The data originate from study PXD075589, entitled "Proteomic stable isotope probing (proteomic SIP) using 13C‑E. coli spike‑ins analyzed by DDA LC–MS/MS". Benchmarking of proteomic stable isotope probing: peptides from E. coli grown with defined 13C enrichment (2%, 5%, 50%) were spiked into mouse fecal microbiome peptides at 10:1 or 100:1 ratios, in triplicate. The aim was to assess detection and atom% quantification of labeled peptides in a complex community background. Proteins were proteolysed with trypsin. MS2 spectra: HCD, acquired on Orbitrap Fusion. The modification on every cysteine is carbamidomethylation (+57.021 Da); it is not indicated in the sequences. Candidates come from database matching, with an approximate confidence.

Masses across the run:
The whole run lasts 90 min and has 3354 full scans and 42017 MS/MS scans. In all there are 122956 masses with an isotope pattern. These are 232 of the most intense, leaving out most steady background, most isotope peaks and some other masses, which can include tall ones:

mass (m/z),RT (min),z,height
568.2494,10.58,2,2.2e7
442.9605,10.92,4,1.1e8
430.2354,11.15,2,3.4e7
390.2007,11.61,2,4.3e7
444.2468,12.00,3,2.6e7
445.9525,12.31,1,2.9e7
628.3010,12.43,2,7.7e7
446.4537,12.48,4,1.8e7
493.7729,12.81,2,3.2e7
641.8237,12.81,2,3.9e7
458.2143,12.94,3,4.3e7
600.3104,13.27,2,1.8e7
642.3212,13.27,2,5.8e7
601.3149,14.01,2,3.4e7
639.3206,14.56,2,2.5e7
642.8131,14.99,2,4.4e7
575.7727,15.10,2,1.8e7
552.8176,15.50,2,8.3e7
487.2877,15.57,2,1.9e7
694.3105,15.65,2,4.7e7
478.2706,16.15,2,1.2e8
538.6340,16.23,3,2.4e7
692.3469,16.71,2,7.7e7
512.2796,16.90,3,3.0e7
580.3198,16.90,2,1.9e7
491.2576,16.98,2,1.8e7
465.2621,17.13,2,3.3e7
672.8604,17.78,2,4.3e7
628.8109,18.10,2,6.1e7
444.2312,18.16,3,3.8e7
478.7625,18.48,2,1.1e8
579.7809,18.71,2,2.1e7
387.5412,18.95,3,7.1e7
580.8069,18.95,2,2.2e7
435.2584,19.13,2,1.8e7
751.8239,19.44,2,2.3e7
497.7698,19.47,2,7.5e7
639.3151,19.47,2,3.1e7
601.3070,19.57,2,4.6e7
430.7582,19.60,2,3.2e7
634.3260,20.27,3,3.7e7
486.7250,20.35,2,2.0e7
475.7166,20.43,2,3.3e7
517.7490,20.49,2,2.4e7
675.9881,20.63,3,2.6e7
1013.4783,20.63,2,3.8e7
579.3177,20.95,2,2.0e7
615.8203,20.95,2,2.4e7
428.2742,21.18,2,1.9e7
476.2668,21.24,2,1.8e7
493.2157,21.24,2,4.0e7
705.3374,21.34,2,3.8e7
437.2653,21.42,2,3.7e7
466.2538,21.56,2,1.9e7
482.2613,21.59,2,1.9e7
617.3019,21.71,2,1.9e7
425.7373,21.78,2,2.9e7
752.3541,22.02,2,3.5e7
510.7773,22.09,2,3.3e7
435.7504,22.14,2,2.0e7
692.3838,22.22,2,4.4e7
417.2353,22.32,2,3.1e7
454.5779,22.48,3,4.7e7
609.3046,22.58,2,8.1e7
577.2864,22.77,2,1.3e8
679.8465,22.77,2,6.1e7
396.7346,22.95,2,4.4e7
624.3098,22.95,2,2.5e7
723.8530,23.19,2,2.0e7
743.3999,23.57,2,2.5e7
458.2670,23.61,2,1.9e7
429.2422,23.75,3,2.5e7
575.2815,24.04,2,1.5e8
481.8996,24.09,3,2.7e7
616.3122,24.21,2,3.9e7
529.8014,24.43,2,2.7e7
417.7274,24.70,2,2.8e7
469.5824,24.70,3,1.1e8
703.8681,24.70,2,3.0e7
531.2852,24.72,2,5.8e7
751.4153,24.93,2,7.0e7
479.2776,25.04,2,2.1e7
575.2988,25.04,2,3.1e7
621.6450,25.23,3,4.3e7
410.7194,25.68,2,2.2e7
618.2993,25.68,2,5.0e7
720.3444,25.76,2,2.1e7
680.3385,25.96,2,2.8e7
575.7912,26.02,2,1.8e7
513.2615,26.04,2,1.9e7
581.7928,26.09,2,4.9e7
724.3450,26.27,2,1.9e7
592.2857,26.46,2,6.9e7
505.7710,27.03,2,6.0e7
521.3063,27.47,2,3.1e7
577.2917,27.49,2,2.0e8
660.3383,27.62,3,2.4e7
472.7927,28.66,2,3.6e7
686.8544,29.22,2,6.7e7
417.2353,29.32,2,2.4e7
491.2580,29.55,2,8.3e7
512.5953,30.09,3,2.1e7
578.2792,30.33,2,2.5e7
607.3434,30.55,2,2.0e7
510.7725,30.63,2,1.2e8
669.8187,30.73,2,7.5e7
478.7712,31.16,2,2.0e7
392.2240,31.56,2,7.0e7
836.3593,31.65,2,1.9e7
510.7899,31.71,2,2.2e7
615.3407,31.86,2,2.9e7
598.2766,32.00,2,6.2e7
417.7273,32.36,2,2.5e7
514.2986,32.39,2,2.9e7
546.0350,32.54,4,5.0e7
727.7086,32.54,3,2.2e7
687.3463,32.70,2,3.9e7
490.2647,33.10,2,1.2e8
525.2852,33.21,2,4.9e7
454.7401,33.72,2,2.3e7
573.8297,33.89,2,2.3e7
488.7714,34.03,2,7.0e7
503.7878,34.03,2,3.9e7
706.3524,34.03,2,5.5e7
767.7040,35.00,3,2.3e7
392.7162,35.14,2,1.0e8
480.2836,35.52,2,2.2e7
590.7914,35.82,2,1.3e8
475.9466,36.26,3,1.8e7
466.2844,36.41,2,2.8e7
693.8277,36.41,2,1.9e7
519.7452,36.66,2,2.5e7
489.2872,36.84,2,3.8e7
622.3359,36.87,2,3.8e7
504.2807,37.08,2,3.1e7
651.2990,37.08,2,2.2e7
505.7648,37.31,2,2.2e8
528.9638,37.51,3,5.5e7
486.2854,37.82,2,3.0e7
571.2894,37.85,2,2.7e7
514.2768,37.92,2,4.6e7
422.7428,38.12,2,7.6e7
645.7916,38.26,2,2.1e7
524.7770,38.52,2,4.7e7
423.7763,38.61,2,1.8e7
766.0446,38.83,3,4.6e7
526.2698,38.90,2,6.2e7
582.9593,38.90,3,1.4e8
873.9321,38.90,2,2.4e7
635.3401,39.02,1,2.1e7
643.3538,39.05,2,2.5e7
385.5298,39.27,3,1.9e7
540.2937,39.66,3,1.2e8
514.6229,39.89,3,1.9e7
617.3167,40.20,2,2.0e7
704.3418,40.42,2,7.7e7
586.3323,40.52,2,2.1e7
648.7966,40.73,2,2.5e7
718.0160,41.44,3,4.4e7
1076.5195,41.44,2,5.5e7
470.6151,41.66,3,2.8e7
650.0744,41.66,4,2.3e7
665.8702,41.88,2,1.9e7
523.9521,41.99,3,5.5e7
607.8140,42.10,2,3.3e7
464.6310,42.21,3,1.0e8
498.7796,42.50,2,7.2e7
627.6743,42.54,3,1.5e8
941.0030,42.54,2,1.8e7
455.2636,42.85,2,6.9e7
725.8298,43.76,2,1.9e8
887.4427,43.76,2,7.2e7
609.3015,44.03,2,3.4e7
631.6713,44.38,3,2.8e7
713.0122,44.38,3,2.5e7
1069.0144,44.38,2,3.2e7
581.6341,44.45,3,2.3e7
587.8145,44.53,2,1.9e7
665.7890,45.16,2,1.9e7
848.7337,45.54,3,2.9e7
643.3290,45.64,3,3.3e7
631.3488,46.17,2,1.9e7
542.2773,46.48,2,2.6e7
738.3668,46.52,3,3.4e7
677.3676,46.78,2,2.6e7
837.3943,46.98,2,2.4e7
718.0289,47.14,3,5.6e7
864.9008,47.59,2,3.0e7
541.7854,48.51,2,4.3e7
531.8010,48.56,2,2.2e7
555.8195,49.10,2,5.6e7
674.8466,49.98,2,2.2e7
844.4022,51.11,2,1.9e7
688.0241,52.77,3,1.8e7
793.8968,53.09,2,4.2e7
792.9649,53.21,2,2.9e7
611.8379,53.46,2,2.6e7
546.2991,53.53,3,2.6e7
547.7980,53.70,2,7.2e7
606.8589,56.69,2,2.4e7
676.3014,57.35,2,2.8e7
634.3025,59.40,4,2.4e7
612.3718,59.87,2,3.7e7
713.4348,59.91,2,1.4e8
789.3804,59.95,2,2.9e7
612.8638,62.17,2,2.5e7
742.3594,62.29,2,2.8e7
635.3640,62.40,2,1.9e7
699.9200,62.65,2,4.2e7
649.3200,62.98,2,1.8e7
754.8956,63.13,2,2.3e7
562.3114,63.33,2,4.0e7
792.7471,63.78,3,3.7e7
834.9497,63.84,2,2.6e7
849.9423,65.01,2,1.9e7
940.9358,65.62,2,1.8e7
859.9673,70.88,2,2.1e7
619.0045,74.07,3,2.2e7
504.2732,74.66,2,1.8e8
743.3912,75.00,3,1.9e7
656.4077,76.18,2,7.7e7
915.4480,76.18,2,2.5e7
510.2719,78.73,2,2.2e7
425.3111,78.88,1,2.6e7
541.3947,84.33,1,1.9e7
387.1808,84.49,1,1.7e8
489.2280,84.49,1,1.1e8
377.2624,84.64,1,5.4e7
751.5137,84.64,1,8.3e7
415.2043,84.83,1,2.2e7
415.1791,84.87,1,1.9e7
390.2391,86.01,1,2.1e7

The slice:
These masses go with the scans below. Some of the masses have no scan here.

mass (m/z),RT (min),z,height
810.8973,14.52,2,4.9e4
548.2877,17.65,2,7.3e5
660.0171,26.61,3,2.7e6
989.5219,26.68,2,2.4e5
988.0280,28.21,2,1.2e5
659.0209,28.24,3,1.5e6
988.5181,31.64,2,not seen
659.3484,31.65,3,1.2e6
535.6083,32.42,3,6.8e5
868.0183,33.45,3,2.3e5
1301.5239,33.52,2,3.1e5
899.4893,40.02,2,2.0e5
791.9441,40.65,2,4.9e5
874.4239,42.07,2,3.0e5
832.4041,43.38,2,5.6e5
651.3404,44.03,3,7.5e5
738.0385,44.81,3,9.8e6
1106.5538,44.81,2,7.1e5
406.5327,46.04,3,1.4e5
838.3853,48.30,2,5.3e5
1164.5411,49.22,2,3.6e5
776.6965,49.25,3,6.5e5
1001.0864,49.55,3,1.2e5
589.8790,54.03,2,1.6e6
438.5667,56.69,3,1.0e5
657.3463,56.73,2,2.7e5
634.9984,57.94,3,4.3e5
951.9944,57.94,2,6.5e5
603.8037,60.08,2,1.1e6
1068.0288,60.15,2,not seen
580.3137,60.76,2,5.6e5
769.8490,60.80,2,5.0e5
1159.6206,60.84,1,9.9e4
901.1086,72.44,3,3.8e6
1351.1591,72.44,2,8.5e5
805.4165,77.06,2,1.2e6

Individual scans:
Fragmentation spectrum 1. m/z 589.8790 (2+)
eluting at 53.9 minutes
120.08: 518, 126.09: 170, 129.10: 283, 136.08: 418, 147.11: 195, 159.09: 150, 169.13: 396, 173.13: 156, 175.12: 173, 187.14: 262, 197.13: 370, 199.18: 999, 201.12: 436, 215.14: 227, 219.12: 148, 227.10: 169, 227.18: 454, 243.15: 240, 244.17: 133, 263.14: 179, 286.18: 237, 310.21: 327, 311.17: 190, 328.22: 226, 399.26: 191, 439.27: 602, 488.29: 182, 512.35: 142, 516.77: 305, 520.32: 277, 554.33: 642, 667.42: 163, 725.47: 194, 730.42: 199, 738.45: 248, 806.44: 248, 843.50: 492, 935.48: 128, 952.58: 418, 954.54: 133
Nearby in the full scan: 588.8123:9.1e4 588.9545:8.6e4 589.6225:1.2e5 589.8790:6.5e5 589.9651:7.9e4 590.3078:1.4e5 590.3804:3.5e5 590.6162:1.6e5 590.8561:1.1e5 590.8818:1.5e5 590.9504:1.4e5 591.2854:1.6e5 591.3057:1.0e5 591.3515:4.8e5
Putative peptide: LITLAIPVNKP, 99%
Ion assignments: 199.18 a(2) | 227.18 b(2) | 244.17 y(2) | 286.18 internal TLA | 310.21 b(3)-H2O | 311.17 internal PVN | 328.22 b(3) | 399.26 internal ITLA | 439.27 y(4)-H2O | 512.35 b(5) | 554.33 y(5) | 667.42 y(6) | 738.45 y(7) | 952.58 y(9)

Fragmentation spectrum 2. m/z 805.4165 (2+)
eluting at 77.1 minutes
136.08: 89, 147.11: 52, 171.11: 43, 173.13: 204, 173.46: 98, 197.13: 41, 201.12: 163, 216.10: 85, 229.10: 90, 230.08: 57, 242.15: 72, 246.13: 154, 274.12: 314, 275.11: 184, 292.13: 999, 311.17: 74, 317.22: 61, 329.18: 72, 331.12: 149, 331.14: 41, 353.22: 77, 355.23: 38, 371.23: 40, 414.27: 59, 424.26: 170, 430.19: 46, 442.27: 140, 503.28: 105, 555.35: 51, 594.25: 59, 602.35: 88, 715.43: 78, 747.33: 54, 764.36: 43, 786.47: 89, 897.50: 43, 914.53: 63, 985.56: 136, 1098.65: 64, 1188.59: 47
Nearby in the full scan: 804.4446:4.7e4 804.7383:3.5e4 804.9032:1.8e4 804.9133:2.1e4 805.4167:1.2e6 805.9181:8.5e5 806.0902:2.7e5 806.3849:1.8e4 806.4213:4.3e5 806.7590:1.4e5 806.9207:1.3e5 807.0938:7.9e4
Putative peptide: SIIGAITNTNYGICL, 90%
Ion assignments: 136.08 imm. Y | 171.11 internal IG | 173.13 a(2) | 201.12 b(2) | 216.10 internal TN | 242.15 internal IGA | 274.12 y(2)-H2O | 292.13 y(2) | 311.17 internal ITN-H2O | 329.18 internal ITN | 331.14 internal GIC | 353.22 b(4)-H2O | 355.23 internal IIGA | 371.23 b(4) | 414.27 a(5) | 424.26 b(5)-H2O | 442.27 b(5) | 555.35 b(6) | 1188.59 b(12)-NH3

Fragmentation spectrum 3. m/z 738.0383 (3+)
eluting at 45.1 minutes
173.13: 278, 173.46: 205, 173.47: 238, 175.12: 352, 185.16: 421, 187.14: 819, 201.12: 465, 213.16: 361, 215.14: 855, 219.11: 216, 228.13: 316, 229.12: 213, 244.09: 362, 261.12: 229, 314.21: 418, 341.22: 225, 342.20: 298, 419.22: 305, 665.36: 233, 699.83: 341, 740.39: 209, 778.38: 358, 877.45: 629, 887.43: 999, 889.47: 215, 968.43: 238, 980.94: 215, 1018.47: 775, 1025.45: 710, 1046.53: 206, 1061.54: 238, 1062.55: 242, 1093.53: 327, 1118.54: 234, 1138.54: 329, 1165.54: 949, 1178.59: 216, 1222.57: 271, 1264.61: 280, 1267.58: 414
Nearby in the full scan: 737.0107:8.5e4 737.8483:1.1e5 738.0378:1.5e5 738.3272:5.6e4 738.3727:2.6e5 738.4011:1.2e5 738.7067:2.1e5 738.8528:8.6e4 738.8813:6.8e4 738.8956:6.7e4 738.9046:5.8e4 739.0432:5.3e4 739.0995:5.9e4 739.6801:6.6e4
Putative peptide: LGEHNINVLEGNEQFVNSAK, 90%
Ion assignments: 201.12 y(2)-NH3 | 219.11 b(4)²⁺ | 419.22 y(4) | 665.36 y(6) | 778.38 b(7) | 877.45 b(8) | 1093.53 y(10) | 1222.57 y(11)

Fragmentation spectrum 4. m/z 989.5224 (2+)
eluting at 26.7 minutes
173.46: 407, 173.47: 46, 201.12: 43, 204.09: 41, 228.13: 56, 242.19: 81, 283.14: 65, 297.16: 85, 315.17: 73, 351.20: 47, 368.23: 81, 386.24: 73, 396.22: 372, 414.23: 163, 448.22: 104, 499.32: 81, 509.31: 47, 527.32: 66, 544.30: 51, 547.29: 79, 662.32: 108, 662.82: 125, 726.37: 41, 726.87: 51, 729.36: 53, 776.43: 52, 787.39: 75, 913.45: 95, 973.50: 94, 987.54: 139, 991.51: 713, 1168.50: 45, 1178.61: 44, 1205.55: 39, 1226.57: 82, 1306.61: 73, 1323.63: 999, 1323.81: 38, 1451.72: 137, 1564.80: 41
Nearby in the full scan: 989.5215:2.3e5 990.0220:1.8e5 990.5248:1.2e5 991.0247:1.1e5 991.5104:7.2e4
Putative peptide: GGLSVIKPPTDEQQQRPQ, 90%
Ion assignments: 201.12 internal LS | 228.13 b(3) | 242.19 internal IK | 297.16 b(4)-H2O | 315.17 b(4) | 386.24 a(5) | 396.22 b(5)-H2O | 414.23 b(5) | 499.32 a(6) | 509.31 b(6)-H2O | 527.32 b(6) | 662.32 y(11)²⁺ | 662.82 y(11)²⁺ isotope | 726.37 y(12)²⁺ | 726.87 y(12)²⁺ isotope | 913.45 y(7) | 1226.57 y(10) | 1323.63 y(11) | 1451.72 y(12) | 1564.80 y(13)

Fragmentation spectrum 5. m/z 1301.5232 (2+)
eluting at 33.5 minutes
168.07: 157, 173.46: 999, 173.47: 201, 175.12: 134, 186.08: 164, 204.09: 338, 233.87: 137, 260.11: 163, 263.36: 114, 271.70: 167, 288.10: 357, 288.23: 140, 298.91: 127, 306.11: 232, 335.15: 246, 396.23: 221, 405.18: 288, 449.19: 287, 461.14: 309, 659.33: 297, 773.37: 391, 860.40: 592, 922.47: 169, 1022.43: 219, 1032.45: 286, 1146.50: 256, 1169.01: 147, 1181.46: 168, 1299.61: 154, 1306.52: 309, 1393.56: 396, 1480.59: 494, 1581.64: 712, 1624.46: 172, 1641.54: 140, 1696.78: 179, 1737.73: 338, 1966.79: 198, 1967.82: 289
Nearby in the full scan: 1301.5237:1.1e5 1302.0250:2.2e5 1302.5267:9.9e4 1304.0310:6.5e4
Putative peptide: SSMVCAGGDGVTSSCNGDSGGPLNCR, 99%
Ion assignments: 175.12 y(1) | 260.11 internal VC | 288.10 b(3)-H2O | 306.11 b(3) | 335.15 y(2) | 405.18 b(4) | 449.19 y(3) | 659.33 y(5) | 773.37 y(7) | 860.40 y(8) | 1032.45 y(10) | 1146.50 y(11) | 1306.52 y(12) | 1393.56 y(13) | 1480.59 y(14) | 1581.64 y(15) | 1737.73 y(17) | 1966.79 y(20)

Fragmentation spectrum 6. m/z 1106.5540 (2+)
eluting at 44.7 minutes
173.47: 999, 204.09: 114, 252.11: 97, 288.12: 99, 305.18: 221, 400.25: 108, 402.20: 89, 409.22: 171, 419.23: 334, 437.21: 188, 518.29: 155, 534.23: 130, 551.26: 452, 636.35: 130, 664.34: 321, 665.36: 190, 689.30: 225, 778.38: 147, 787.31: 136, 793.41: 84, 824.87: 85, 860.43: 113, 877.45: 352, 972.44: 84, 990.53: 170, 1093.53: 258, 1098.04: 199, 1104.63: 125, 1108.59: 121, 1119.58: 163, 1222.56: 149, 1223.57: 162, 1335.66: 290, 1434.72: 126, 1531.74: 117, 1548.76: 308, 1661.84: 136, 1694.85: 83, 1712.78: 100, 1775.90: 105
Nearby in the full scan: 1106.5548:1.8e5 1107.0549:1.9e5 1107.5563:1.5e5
Same neutral mass as scan 3, in a different charge state and at about the same time. Recurring here: scan 3's b(7), b(8), y(4), y(6), y(10) and y(11).
Putative peptide: LGEHNINVLEGNEQFVNSAK, 99%
Ion assignments: 252.11 internal HN | 305.18 y(3) | 402.20 y(4)-NH3 | 409.22 a(4) | 419.23 y(4) | 437.21 b(4) | 518.29 y(5) | 534.23 b(5)-NH3 | 551.26 b(5) | 636.35 a(6) | 664.34 b(6) | 665.36 y(6) | 778.38 b(7) | 793.41 y(7) | 860.43 b(8)-NH3 | 877.45 b(8) | 990.53 b(9) | 1093.53 y(10) | 1098.04 precursor-NH3²⁺ | 1119.58 b(10) | 1222.56 y(11) | 1223.57 y(11) isotope | 1335.66 y(12) | 1434.72 y(13) | 1531.74 y(14)-NH3 | 1548.76 y(14) | 1661.84 y(15) | 1775.90 y(16)

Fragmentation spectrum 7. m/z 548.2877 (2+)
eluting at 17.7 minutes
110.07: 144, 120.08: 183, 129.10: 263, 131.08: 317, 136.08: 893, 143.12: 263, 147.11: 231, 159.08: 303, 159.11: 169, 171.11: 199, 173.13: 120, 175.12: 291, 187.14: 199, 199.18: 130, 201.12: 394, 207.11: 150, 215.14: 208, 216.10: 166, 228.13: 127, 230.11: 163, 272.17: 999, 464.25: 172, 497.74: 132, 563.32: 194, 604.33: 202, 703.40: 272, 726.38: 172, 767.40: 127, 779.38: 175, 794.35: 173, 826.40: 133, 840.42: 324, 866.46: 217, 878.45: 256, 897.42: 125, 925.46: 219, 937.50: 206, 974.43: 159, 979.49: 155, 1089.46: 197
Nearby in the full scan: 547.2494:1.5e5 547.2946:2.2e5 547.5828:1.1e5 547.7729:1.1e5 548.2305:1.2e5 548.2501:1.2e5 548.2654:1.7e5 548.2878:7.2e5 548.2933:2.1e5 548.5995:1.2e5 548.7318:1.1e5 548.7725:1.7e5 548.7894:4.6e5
Putative peptide: SAAYVQSELK, 99%
Ion assignments: 129.10 y(1)-H2O | 131.08 a(2) | 136.08 imm. Y | 147.11 y(1) | 159.08 b(2) | 230.11 b(3) | 604.33 y(5) | 703.40 y(6) | 866.46 y(7) | 937.50 y(8)

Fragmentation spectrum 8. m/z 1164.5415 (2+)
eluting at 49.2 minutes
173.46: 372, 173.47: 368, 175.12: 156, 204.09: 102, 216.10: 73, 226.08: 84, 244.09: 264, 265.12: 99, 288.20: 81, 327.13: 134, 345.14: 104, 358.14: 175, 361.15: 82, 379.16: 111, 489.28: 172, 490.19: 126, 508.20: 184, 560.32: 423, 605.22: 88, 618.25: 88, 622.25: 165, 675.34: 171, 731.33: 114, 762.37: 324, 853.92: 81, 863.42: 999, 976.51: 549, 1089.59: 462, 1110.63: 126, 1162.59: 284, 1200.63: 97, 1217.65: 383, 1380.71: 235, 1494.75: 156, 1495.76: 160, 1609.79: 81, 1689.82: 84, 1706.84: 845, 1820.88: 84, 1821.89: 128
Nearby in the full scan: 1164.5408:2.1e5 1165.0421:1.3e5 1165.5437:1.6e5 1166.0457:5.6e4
Putative peptide: YTNENPDNYQLITSDASNIR, 99%
Ion assignments: 175.12 y(1) | 216.10 internal TN | 226.08 internal NE-H2O | 244.09 internal NE | 265.12 b(2) | 288.20 y(2) | 327.13 internal NPD | 345.14 internal TNE | 358.14 internal NEN | 361.15 b(3)-H2O | 379.16 b(3) | 489.28 y(4) | 490.19 b(4)-H2O | 508.20 b(4) | 560.32 y(5) | 605.22 b(5)-NH3 | 618.25 internal PDNYQ | 622.25 b(5) | 675.34 y(6) | 731.33 internal PDNYQL | 762.37 y(7) | 853.92 y(15)²⁺ | 863.42 y(8) | 976.51 y(9) | 1089.59 y(10) | 1200.63 y(11)-NH3 | 1217.65 y(11) | 1380.71 y(12) | 1494.75 y(13) | 1495.76 y(13) isotope | 1609.79 y(14) | 1689.82 y(15)-NH3 | 1706.84 y(15) | 1820.88 y(16) | 1821.89 y(16) isotope

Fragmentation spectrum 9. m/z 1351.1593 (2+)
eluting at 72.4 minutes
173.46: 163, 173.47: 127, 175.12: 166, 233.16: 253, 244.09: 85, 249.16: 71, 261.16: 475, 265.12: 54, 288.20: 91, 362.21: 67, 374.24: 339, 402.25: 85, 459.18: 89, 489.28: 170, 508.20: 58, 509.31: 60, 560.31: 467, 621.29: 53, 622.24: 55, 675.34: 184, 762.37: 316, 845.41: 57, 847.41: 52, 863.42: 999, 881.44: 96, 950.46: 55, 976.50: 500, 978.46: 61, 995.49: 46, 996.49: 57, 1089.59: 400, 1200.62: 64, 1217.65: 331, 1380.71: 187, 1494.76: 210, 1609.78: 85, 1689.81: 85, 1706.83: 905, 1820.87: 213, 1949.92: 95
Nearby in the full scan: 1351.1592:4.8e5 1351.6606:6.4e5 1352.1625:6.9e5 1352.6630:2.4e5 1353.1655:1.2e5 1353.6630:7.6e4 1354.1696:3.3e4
Compared with scan 8, this peptide measures about 373.24 Da heavier. The peaks in common include that scan's y(9), y(10), y(11), y(12), y(13), y(14), y(15) and y(16). Moved by the same mass: that scan's b(4) to 881.44 (b(7) here), b(5) to 995.49 (b(8) here).
Putative peptide: FLLYTNENPDNYQLITSDASNIR, 99%
Ion assignments: 175.12 y(1) | 233.16 a(2) | 244.09 internal NE | 261.16 b(2) | 265.12 internal YT | 288.20 y(2) | 374.24 b(3) | 402.25 y(3) | 459.18 internal TNEN | 489.28 y(4) | 508.20 internal YTNE | 560.31 y(5) | 675.34 y(6) | 762.37 y(7) | 845.41 y(8)-H2O | 863.42 y(8) | 881.44 b(7) | 976.50 y(9) | 978.46 b(8)-NH3 | 995.49 b(8) | 996.49 b(8) isotope | 1089.59 y(10) | 1200.62 y(11)-NH3 | 1217.65 y(11) | 1380.71 y(12) | 1494.76 y(13) | 1609.78 y(14) | 1689.81 y(15)-NH3 | 1706.83 y(15) | 1820.87 y(16) | 1949.92 y(17)

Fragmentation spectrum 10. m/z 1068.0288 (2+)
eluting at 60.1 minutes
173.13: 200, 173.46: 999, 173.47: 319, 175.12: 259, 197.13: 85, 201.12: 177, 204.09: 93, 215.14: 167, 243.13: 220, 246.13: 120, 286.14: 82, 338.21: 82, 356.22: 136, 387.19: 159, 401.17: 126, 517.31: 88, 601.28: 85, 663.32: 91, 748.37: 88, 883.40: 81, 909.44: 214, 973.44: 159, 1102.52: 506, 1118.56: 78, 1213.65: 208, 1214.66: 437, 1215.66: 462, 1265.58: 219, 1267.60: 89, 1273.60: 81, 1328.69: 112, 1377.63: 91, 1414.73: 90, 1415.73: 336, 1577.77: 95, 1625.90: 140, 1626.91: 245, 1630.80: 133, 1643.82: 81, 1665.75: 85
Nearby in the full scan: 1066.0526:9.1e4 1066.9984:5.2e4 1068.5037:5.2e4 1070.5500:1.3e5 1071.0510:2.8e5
Putative peptide: EILLGTNQYPNINEMAADK at M+1, 90%
Ion assignments: 215.14 a(2) | 243.13 b(2) | 338.21 b(3)-H2O | 356.22 b(3) | 387.19 y(4)-NH3 | 1102.52 y(10) | 1265.58 y(11) | 1665.75 y(15)

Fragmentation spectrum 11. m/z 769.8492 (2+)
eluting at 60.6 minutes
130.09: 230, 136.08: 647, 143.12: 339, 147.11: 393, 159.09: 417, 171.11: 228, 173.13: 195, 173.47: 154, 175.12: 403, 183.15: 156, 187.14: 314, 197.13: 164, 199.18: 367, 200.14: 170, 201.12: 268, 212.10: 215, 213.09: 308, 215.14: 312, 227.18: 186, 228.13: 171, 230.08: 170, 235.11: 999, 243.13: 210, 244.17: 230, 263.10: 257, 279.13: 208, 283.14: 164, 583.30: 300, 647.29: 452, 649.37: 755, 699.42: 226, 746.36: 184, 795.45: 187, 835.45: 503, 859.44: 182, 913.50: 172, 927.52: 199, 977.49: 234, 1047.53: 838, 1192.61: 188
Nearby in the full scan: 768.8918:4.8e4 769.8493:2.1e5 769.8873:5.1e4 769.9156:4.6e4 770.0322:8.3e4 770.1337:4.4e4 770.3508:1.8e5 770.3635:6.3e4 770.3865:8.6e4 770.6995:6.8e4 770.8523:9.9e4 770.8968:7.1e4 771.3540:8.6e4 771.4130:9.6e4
Putative peptide: DFNDPDWPIYTR, 90%
Ion assignments: 136.08 imm. Y | 159.09 imm. W | 175.12 y(1) | 235.11 a(2) | 263.10 b(2) | 649.37 y(5) | 835.45 y(6) | 1047.53 y(8)

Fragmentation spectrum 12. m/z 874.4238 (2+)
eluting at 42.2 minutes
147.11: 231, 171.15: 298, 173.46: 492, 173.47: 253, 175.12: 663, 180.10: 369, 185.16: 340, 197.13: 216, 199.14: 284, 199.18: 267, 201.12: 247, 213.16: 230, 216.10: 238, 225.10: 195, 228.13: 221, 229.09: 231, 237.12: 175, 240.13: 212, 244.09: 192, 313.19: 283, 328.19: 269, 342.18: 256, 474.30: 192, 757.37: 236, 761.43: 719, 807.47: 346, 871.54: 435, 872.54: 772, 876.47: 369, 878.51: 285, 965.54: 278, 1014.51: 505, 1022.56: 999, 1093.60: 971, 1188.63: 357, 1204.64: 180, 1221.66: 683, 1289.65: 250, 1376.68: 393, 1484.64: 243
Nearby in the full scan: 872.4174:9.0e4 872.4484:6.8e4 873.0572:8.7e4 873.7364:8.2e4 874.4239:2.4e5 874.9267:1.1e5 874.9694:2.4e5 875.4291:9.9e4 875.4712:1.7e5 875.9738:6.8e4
Putative peptide: FSHSGN[Deamidated]QLDGPITAFR, 65%; FSHSGNQ[Deamidated]LDGPITAFR, 20%
Same sequence; the site is what is uncertain.
Ion assignments (top candidate): 175.12 y(1) | 757.37 y(14)²⁺ | 761.43 y(7) | 1289.65 y(12) | 1376.68 y(13)

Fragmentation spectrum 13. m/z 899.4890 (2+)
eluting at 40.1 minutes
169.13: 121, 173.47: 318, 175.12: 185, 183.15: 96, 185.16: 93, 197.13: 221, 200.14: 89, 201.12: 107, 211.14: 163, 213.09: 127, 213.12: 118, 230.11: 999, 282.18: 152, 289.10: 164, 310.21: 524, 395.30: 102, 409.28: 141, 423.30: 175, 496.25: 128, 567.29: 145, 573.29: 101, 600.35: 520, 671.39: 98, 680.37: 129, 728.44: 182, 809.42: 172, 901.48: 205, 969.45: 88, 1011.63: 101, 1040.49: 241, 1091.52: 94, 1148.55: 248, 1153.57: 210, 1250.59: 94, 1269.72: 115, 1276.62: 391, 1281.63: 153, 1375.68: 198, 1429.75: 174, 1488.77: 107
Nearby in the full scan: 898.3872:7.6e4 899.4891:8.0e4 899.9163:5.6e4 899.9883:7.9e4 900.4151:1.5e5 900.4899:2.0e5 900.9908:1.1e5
Putative peptide: IPVIVGAGSNNTATQLDK, 90%
Ion assignments: 183.15 a(2) | 211.14 b(2) | 310.21 b(3) | 395.30 a(4) | 409.28 internal PVIV | 423.30 b(4) | 1148.55 y(11) | 1276.62 y(13) | 1375.68 y(14) | 1488.77 y(15)
Probable second peptide in the scan: VTVACEELGIKPGTIGR/2 at m/z 900.49, with 175.12 y(1) | 201.12 b(2) | 600.35 y(6) | 728.44 y(7) | 1011.63 y(10) | 1269.72 y(12) | 1429.75 y(13)

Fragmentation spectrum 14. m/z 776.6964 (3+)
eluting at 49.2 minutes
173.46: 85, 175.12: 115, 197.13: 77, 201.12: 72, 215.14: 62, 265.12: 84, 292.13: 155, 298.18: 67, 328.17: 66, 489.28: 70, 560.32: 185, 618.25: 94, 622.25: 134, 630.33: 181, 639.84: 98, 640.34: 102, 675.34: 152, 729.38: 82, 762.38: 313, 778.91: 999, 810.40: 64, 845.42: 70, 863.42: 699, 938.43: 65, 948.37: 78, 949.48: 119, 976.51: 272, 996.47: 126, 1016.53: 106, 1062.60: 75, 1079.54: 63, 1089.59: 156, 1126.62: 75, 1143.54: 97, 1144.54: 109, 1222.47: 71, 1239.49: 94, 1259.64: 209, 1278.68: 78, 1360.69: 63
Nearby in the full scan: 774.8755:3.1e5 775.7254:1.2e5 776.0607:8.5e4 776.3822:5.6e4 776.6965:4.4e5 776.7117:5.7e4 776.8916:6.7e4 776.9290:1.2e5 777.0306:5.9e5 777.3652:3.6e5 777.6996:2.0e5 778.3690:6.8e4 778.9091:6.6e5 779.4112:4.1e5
The same neutral mass as scan 8, at another charge and at about the same time. Shared peaks include scan 8's y(1), y(4), y(5), y(6), y(7), y(8), y(9) and y(10).
Putative peptide: YTNENPDNYQLITSDASNIR, 99%
Ion assignments: 175.12 y(1) | 197.13 internal IT-H2O | 215.14 internal IT | 265.12 b(2) | 292.13 internal YQ | 489.28 y(4) | 560.32 y(5) | 618.25 internal PDNYQ | 622.25 b(5) | 675.34 y(6) | 762.38 y(7) | 845.42 y(8)-H2O | 863.42 y(8) | 948.37 b(8) | 976.51 y(9) | 1089.59 y(10) | 1222.47 b(10)-NH3 | 1239.49 b(10)

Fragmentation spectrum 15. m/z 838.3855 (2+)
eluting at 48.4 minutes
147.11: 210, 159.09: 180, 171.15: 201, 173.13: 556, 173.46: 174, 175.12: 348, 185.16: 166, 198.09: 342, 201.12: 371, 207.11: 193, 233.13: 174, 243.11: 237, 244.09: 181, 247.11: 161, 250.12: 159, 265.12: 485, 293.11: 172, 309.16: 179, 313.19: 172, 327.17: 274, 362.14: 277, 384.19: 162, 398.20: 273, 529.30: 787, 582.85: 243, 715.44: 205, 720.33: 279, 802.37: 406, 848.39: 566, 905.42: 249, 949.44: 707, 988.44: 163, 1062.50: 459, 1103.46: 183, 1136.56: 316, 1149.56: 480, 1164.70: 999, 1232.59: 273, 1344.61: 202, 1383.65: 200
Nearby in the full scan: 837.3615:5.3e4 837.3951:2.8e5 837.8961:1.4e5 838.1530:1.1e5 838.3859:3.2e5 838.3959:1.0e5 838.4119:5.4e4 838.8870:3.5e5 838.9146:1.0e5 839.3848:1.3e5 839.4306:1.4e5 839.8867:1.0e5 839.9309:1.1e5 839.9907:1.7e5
Putative peptide: AN[Deamidated]GAEGIDDEMINGIR, 60%
Ion assignments: 175.12 y(1) | 244.09 b(3) | 1062.50 y(9) | 1232.59 y(11) | 1344.61 y(12)-NH3

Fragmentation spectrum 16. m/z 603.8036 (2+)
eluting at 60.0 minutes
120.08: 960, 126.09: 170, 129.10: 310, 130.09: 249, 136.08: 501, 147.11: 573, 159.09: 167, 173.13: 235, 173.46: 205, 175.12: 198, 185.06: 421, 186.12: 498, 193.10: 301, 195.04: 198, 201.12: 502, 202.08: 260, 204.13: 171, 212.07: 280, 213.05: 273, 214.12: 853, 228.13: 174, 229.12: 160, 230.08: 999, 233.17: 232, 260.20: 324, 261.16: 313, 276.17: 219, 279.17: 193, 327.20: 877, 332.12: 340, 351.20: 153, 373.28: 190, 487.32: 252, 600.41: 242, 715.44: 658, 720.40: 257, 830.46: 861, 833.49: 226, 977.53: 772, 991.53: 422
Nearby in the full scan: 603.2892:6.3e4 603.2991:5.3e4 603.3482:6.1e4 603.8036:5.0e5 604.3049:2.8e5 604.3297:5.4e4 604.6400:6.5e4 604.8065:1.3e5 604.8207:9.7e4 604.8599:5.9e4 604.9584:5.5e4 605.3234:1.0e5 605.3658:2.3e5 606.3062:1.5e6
Putative peptide: DNFDDLNLLK, 99%
Ion assignments: 120.08 imm. F | 129.10 y(1)-H2O | 130.09 y(1)-NH3 | 147.11 y(1) | 201.12 internal DL-CO | 202.08 a(2) | 212.07 b(2)-H2O | 213.05 b(2)-NH3 | 228.13 internal LN | 229.12 internal DL | 230.08 b(2) | 260.20 y(2) | 373.28 y(3) | 487.32 y(4) | 600.41 y(5) | 715.44 y(6) | 830.46 y(7) | 977.53 y(8)

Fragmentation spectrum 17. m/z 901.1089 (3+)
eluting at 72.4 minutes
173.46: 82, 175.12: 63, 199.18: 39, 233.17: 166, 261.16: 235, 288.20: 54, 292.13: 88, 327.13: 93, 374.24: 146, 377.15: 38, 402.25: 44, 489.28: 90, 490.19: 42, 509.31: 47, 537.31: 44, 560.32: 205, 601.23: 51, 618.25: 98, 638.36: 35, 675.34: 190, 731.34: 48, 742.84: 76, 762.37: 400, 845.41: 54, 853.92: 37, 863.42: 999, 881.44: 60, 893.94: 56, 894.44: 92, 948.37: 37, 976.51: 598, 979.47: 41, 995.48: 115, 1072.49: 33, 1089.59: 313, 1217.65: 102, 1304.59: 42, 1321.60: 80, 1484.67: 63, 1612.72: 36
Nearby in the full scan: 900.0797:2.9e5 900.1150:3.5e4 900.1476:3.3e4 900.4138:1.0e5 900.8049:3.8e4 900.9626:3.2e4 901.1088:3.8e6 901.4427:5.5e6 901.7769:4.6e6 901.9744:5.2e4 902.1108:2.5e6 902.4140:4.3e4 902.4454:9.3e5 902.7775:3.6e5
The same neutral mass as scan 9, at another charge and at about the same time. Recurring here: scan 9's y(4), y(5), y(6), y(7), y(8), y(9), y(10) and y(11).
Putative peptide: FLLYTNENPDNYQLITSDASNIR, 99%
Ion assignments: 175.12 y(1) | 233.17 a(2) | 261.16 b(2) | 288.20 y(2) | 292.13 internal YQ | 327.13 internal NPD | 374.24 b(3) | 402.25 y(3) | 489.28 y(4) | 490.19 internal PDNY | 509.31 a(4) | 537.31 b(4) | 560.32 y(5) | 618.25 internal PDNYQ | 638.36 b(5) | 675.34 y(6) | 731.34 internal PDNYQL | 762.37 y(7) | 845.41 y(8)-H2O | 853.92 y(15)²⁺ | 863.42 y(8) | 881.44 b(7) | 976.51 y(9) | 995.48 b(8) | 1089.59 y(10) | 1217.65 y(11) | 1304.59 b(11)-NH3 | 1321.60 b(11) | 1484.67 b(12) | 1612.72 b(13)

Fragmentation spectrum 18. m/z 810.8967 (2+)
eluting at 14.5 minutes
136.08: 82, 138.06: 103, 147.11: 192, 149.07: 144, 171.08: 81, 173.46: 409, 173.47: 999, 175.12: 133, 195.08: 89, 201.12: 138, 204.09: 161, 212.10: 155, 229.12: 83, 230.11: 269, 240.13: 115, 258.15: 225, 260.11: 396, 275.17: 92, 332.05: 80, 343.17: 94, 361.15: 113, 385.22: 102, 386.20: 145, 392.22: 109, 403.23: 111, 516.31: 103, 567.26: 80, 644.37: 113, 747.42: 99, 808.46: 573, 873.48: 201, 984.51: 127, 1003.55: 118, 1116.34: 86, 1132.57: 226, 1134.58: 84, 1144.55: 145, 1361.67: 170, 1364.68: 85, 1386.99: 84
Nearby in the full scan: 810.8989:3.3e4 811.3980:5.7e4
Putative peptide: MQTQMQTQQIQQK, 99%
Ion assignments: 147.11 y(1) | 258.15 y(2)-NH3 | 260.11 b(2) | 275.17 y(2) | 361.15 b(3) | 385.22 y(3)-H2O | 386.20 y(3)-NH3 | 403.23 y(3) | 516.31 y(4) | 644.37 y(5) | 873.48 y(7) | 984.51 y(8)-NH3 | 1132.57 y(9) | 1361.67 y(11)

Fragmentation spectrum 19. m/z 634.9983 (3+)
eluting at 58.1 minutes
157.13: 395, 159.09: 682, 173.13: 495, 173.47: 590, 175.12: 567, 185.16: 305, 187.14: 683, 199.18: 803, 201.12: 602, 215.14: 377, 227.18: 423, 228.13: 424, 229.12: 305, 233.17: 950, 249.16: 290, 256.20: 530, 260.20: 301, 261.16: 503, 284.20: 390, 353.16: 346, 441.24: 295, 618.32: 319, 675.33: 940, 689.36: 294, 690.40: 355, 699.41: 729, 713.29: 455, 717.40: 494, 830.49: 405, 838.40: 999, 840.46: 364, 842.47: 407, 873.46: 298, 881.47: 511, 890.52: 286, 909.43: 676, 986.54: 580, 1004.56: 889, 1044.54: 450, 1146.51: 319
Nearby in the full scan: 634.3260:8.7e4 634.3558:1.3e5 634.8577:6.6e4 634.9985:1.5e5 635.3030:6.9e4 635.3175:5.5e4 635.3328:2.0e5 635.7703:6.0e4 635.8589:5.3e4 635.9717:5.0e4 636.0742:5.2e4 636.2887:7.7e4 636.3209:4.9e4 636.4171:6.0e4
Putative peptide: IINEPTAAALAYGLDNEK, 90%
Ion assignments: 199.18 a(2) | 227.18 b(2) | 618.32 y(5) | 675.33 y(6) | 838.40 y(7) | 881.47 b(9) | 909.43 y(8)

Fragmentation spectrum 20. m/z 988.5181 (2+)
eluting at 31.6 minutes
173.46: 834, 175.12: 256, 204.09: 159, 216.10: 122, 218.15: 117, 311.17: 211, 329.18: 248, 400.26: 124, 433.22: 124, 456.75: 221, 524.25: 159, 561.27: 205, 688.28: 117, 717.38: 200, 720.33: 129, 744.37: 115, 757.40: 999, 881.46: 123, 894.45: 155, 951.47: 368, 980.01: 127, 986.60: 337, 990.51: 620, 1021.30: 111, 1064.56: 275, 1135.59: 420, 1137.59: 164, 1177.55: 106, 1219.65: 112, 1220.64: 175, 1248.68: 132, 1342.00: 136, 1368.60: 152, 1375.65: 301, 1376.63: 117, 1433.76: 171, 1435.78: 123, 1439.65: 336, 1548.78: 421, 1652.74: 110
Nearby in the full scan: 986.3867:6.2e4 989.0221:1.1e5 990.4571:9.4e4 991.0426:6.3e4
Putative peptide: ITNVN[Deamidated]GGAIALGHPVGASGNR, 99%
Ion assignments: 175.12 y(1) | 216.10 internal TN | 311.17 b(3)-H2O | 329.18 b(3) | 433.22 y(4) | 561.27 y(6) | 717.38 y(16)²⁺ | 757.40 y(8) | 881.46 y(19)²⁺ | 894.45 y(9) | 951.47 y(10) | 980.01 precursor-NH3²⁺ | 1064.56 y(11) | 1135.59 y(12) | 1219.65 b(13) | 1248.68 y(13) | 1433.76 y(16) | 1548.78 y(17)

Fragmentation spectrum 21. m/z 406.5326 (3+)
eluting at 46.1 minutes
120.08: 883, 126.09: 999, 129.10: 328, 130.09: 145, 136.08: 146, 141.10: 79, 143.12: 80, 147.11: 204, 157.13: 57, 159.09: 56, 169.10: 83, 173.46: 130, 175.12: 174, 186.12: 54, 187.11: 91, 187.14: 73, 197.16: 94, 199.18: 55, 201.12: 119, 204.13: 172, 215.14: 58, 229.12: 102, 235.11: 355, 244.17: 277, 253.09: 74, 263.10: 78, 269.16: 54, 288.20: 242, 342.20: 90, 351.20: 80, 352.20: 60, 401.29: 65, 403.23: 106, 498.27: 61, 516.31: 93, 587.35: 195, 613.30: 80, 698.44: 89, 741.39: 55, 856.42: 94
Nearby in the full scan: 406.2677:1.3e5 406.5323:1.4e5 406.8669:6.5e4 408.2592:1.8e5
Putative peptide: VDFDKDFFGK, 99%
Ion assignments: 120.08 imm. F | 129.10 y(1)-H2O | 130.09 y(1)-NH3 | 147.11 y(1) | 186.12 y(2)-H2O | 187.11 a(2) | 204.13 y(2) | 351.20 y(3) | 498.27 y(4) | 613.30 y(5) | 741.39 y(6) | 856.42 y(7)

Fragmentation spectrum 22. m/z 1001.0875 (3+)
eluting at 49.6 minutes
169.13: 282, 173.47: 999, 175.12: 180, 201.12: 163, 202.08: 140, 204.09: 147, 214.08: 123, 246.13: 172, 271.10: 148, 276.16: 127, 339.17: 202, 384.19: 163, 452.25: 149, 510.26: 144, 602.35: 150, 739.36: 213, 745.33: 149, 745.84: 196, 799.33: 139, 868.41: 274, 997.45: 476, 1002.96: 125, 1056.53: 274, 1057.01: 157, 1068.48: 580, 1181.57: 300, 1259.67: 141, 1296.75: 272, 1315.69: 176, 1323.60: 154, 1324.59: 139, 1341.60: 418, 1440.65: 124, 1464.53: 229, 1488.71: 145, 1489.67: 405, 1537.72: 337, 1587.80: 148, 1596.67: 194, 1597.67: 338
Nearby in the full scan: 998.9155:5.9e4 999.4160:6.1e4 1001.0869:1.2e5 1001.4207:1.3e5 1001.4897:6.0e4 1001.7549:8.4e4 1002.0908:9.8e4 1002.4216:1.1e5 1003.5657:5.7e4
Putative peptide: GSSLGCGEGCGPQGCPVCLAEETQAYEK, 90%
Ion assignments: 201.12 internal SL | 214.08 b(3)-H2O | 276.16 y(2) | 384.19 b(5)-H2O | 510.26 y(4) | 739.36 y(6) | 868.41 y(7) | 997.45 y(8) | 1068.48 y(9) | 1181.57 y(10) | 1323.60 y(11)-H2O | 1341.60 y(11) | 1464.53 b(15) | 1537.72 y(13)

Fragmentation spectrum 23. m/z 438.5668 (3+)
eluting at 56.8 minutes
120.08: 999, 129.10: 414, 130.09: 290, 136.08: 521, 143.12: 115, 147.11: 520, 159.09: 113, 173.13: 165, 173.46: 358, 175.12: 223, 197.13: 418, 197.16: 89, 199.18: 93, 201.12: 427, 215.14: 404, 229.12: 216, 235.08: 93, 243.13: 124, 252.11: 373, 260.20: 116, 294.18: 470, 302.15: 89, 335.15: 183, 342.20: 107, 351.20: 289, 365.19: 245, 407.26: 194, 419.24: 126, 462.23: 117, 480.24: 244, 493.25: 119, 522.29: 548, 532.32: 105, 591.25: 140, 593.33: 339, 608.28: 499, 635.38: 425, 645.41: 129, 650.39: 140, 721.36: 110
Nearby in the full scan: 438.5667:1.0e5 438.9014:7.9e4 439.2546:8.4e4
Putative peptide: NHLQDILEGFK, 99%
Ion assignments: 120.08 imm. F | 129.10 y(1)-H2O | 130.09 y(1)-NH3 | 147.11 y(1) | 201.12 internal DI-CO | 215.14 internal LE-CO | 229.12 internal DI | 235.08 b(2)-NH3 | 243.13 internal LE | 252.11 b(2) | 294.18 y(2) | 342.20 internal DIL | 351.20 y(3) | 365.19 b(3) | 462.23 y(4)-H2O | 480.24 y(4) | 493.25 b(4) | 591.25 b(5)-NH3 | 593.33 y(5) | 608.28 b(5) | 721.36 b(6)

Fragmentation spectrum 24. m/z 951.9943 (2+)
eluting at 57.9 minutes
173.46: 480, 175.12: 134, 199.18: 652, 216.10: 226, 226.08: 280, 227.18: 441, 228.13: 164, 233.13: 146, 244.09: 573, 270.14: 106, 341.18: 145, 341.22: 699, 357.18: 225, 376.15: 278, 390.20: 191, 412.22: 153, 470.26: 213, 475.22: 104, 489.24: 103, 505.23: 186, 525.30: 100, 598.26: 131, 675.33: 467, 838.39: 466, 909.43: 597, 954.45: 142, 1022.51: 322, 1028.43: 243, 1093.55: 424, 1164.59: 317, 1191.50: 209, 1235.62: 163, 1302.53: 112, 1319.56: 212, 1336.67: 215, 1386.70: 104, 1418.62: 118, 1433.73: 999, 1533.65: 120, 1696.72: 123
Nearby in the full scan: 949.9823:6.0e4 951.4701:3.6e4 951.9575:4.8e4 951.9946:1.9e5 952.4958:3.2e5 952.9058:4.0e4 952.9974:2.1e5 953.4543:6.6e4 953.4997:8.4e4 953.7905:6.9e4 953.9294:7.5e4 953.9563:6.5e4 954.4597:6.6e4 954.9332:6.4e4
The same neutral mass as scan 19, at another charge and at about the same time. Recurring here: scan 19's b(2), y(6), y(7) and y(8).
Putative peptide: IINEPTAAALAYGLDNEK, 99%
Ion assignments: 199.18 a(2) | 216.10 internal NE-CO | 226.08 internal NE-H2O | 227.18 b(2) | 228.13 internal IN | 244.09 internal NE | 270.14 internal PTA | 341.18 internal PTAA | 341.22 b(3) | 357.18 internal INE | 390.20 y(3) | 412.22 internal PTAAA | 470.26 b(4) | 505.23 y(4) | 525.30 internal PTAAAL | 675.33 y(6) | 838.39 y(7) | 909.43 y(8) | 1022.51 y(9) | 1093.55 y(10) | 1164.59 y(11) | 1235.62 y(12) | 1336.67 y(13) | 1433.73 y(14)

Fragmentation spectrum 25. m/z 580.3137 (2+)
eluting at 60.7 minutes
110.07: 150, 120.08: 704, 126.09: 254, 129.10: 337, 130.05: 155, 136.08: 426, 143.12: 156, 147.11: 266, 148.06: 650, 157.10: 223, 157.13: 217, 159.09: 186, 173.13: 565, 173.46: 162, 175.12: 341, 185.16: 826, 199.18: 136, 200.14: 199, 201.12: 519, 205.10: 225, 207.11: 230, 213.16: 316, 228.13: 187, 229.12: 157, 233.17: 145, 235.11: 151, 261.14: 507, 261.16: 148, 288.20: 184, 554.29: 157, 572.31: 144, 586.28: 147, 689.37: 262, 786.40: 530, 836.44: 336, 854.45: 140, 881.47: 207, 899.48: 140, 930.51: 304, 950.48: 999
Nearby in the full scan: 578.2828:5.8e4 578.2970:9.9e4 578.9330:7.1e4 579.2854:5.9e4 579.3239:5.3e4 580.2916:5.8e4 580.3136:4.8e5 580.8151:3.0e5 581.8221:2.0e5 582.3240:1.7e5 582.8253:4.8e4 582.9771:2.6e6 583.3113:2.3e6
Putative peptide: TVGAGSVVDIIE, 90%
Ion assignments: 130.05 y(1)-H2O | 148.06 y(1) | 173.13 a(2) | 201.12 b(2) | 228.13 internal VGA | 261.14 y(2) | 554.29 b(7)-H2O | 572.31 b(7) | 786.40 b(9) | 881.47 b(10)-H2O | 899.48 b(10)

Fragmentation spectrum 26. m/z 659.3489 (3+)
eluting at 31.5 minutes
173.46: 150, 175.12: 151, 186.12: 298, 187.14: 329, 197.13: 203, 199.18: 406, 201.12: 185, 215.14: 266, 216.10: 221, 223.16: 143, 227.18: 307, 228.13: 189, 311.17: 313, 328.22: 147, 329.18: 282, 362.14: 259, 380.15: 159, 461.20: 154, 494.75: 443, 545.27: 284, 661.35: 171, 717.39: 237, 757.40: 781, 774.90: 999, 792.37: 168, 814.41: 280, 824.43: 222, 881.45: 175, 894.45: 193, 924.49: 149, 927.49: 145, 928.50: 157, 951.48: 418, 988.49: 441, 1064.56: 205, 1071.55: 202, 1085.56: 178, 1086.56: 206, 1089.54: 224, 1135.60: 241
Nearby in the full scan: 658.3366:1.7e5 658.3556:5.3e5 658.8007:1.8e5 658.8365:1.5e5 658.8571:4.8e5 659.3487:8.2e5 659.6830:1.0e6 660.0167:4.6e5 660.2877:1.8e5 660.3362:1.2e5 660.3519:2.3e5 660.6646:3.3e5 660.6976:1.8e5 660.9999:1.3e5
The same neutral mass as scan 20, at another charge and at about the same time. Shared peaks include that scan's y(1), y(8), y(9), y(10), y(11), y(12), y(16)²⁺ and y(19)²⁺.
Putative peptide: ITNVN[Deamidated]GGAIALGHPVGASGNR, 98%
Ion assignments: 175.12 y(1) | 187.14 a(2) | 197.13 b(2)-H2O | 215.14 b(2) | 216.10 internal TN | 228.13 internal VGA | 311.17 b(3)-H2O | 329.18 b(3) | 717.39 y(16)²⁺ | 757.40 y(8) | 774.90 y(17)²⁺ | 824.43 y(18)²⁺ | 881.45 y(19)²⁺ | 894.45 y(9) | 951.48 y(10) | 1064.56 y(11) | 1135.60 y(12)

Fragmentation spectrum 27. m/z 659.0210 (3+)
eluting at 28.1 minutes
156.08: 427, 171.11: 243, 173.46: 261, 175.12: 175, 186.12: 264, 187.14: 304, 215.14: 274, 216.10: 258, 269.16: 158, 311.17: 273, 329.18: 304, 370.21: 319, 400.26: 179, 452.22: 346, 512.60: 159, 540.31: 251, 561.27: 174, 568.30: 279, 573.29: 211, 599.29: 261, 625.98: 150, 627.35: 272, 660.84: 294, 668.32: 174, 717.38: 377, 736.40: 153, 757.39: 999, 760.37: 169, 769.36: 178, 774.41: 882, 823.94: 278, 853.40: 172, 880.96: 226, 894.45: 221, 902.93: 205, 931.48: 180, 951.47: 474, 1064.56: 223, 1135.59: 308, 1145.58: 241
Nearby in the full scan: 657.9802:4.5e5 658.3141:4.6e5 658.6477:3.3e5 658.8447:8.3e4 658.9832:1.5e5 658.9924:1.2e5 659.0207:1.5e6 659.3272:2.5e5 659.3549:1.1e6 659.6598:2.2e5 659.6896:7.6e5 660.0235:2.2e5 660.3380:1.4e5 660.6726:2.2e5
Against scan 20, the neutral mass is about 0.98 Da lighter. Recurring here: scan 20's y(1), y(6), y(8), y(9), y(10), y(11), y(12) and y(16)²⁺. Shifted by that mass, divided by the ion's charge: scan 20's y(19)²⁺ to 880.96.
Putative peptide: ITNVNGGAIALGHPVGASGNR, 99%
Ion assignments: 171.11 internal LG | 175.12 y(1) | 187.14 a(2) | 215.14 b(2) | 216.10 internal TN | 311.17 b(3)-H2O | 329.18 b(3) | 561.27 y(6) | 568.30 y(12)²⁺ | 717.38 y(16)²⁺ | 736.40 b(16)²⁺ | 757.39 y(8) | 774.41 y(17)²⁺ | 823.94 y(18)²⁺ | 880.96 y(19)²⁺ | 894.45 y(9) | 931.48 y(20)²⁺ | 951.47 y(10) | 1064.56 y(11) | 1135.59 y(12)

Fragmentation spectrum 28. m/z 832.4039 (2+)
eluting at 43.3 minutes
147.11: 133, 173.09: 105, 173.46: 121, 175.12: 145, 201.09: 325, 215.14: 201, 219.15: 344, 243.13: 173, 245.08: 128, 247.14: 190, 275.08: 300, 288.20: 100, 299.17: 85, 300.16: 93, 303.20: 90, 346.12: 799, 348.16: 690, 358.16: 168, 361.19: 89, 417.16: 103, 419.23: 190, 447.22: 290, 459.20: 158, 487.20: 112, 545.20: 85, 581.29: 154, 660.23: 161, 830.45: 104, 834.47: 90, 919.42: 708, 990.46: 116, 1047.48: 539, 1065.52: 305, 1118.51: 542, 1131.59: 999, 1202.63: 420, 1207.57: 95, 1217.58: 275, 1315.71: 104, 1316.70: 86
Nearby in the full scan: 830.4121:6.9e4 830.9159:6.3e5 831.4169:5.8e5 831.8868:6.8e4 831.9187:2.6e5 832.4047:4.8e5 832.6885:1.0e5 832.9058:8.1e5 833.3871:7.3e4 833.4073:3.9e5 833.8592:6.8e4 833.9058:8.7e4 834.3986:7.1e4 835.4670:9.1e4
Putative peptide: AEFVVAGAPACTDDLK, 99%
Ion assignments: 147.11 y(1) | 173.09 a(2) | 201.09 b(2) | 299.17 internal VAGA | 348.16 b(3) | 419.23 a(4) | 447.22 b(4) | 545.20 internal PACTD | 660.23 internal PACTDD | 919.42 y(8) | 990.46 y(9) | 1047.48 y(10) | 1118.51 y(11) | 1217.58 y(12)

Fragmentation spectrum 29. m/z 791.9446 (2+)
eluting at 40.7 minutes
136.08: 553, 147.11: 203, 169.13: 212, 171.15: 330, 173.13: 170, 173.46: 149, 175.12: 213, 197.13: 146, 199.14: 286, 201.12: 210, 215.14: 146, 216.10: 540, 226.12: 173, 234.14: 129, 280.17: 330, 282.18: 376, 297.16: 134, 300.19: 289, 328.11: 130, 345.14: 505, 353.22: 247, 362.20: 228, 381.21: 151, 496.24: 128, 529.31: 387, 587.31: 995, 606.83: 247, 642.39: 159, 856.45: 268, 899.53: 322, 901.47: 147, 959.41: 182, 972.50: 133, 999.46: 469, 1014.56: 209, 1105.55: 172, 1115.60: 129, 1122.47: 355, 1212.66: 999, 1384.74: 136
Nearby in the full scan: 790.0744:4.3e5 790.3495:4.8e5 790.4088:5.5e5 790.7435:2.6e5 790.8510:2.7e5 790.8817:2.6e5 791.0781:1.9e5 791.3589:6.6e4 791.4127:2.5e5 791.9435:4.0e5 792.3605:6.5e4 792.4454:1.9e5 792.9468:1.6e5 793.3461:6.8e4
Putative peptide: VVTAPTDGTVLPGVTR, 99%
Ion assignments: 171.15 a(2) | 175.12 y(1) | 199.14 b(2) | 282.18 b(3)-H2O | 300.19 b(3) | 353.22 b(4)-H2O | 529.31 y(5) | 606.83 y(12)²⁺ | 642.39 y(6) | 899.53 y(9) | 1014.56 y(10) | 1115.60 y(11) | 1212.66 y(12) | 1384.74 y(14)

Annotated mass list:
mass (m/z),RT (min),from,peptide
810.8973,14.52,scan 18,MQTQMQTQQIQQK
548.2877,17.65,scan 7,SAAYVQSELK
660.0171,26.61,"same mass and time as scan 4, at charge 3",GGLSVIKPPTDEQQQRPQ
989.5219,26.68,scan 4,GGLSVIKPPTDEQQQRPQ
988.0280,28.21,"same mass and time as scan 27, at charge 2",ITNVNGGAIALGHPVGASGNR
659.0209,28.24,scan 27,ITNVNGGAIALGHPVGASGNR
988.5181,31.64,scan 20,ITNVN[Deamidated]GGAIALGHPVGASGNR
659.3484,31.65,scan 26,ITNVN[Deamidated]GGAIALGHPVGASGNR
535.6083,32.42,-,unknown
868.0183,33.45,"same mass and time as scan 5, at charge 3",SSMVCAGGDGVTSSCNGDSGGPLNCR
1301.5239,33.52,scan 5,SSMVCAGGDGVTSSCNGDSGGPLNCR
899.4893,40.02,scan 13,IPVIVGAGSNNTATQLDK
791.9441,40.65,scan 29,VVTAPTDGTVLPGVTR
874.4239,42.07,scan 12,FSHSGN[Deamidated]QLDGPITAFR (site uncertain)
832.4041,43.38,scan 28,AEFVVAGAPACTDDLK
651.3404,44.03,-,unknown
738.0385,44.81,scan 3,LGEHNINVLEGNEQFVNSAK
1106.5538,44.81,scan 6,LGEHNINVLEGNEQFVNSAK
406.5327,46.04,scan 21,VDFDKDFFGK
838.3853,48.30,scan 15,AN[Deamidated]GAEGIDDEMINGIR (uncertain)
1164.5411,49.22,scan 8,YTNENPDNYQLITSDASNIR
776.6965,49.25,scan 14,YTNENPDNYQLITSDASNIR
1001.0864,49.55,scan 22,GSSLGCGEGCGPQGCPVCLAEETQAYEK
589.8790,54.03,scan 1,LITLAIPVNKP
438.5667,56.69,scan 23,NHLQDILEGFK
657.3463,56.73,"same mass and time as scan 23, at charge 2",NHLQDILEGFK
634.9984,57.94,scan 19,IINEPTAAALAYGLDNEK
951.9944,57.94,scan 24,IINEPTAAALAYGLDNEK
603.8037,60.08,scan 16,DNFDDLNLLK
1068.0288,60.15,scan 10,EILLGTNQYPNINEMAADK at M+1
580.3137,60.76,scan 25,TVGAGSVVDIIE
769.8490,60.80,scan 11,DFNDPDWPIYTR
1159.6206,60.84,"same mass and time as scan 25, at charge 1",TVGAGSVVDIIE
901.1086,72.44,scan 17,FLLYTNENPDNYQLITSDASNIR
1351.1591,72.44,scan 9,FLLYTNENPDNYQLITSDASNIR
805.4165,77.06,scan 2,SIIGAITNTNYGICL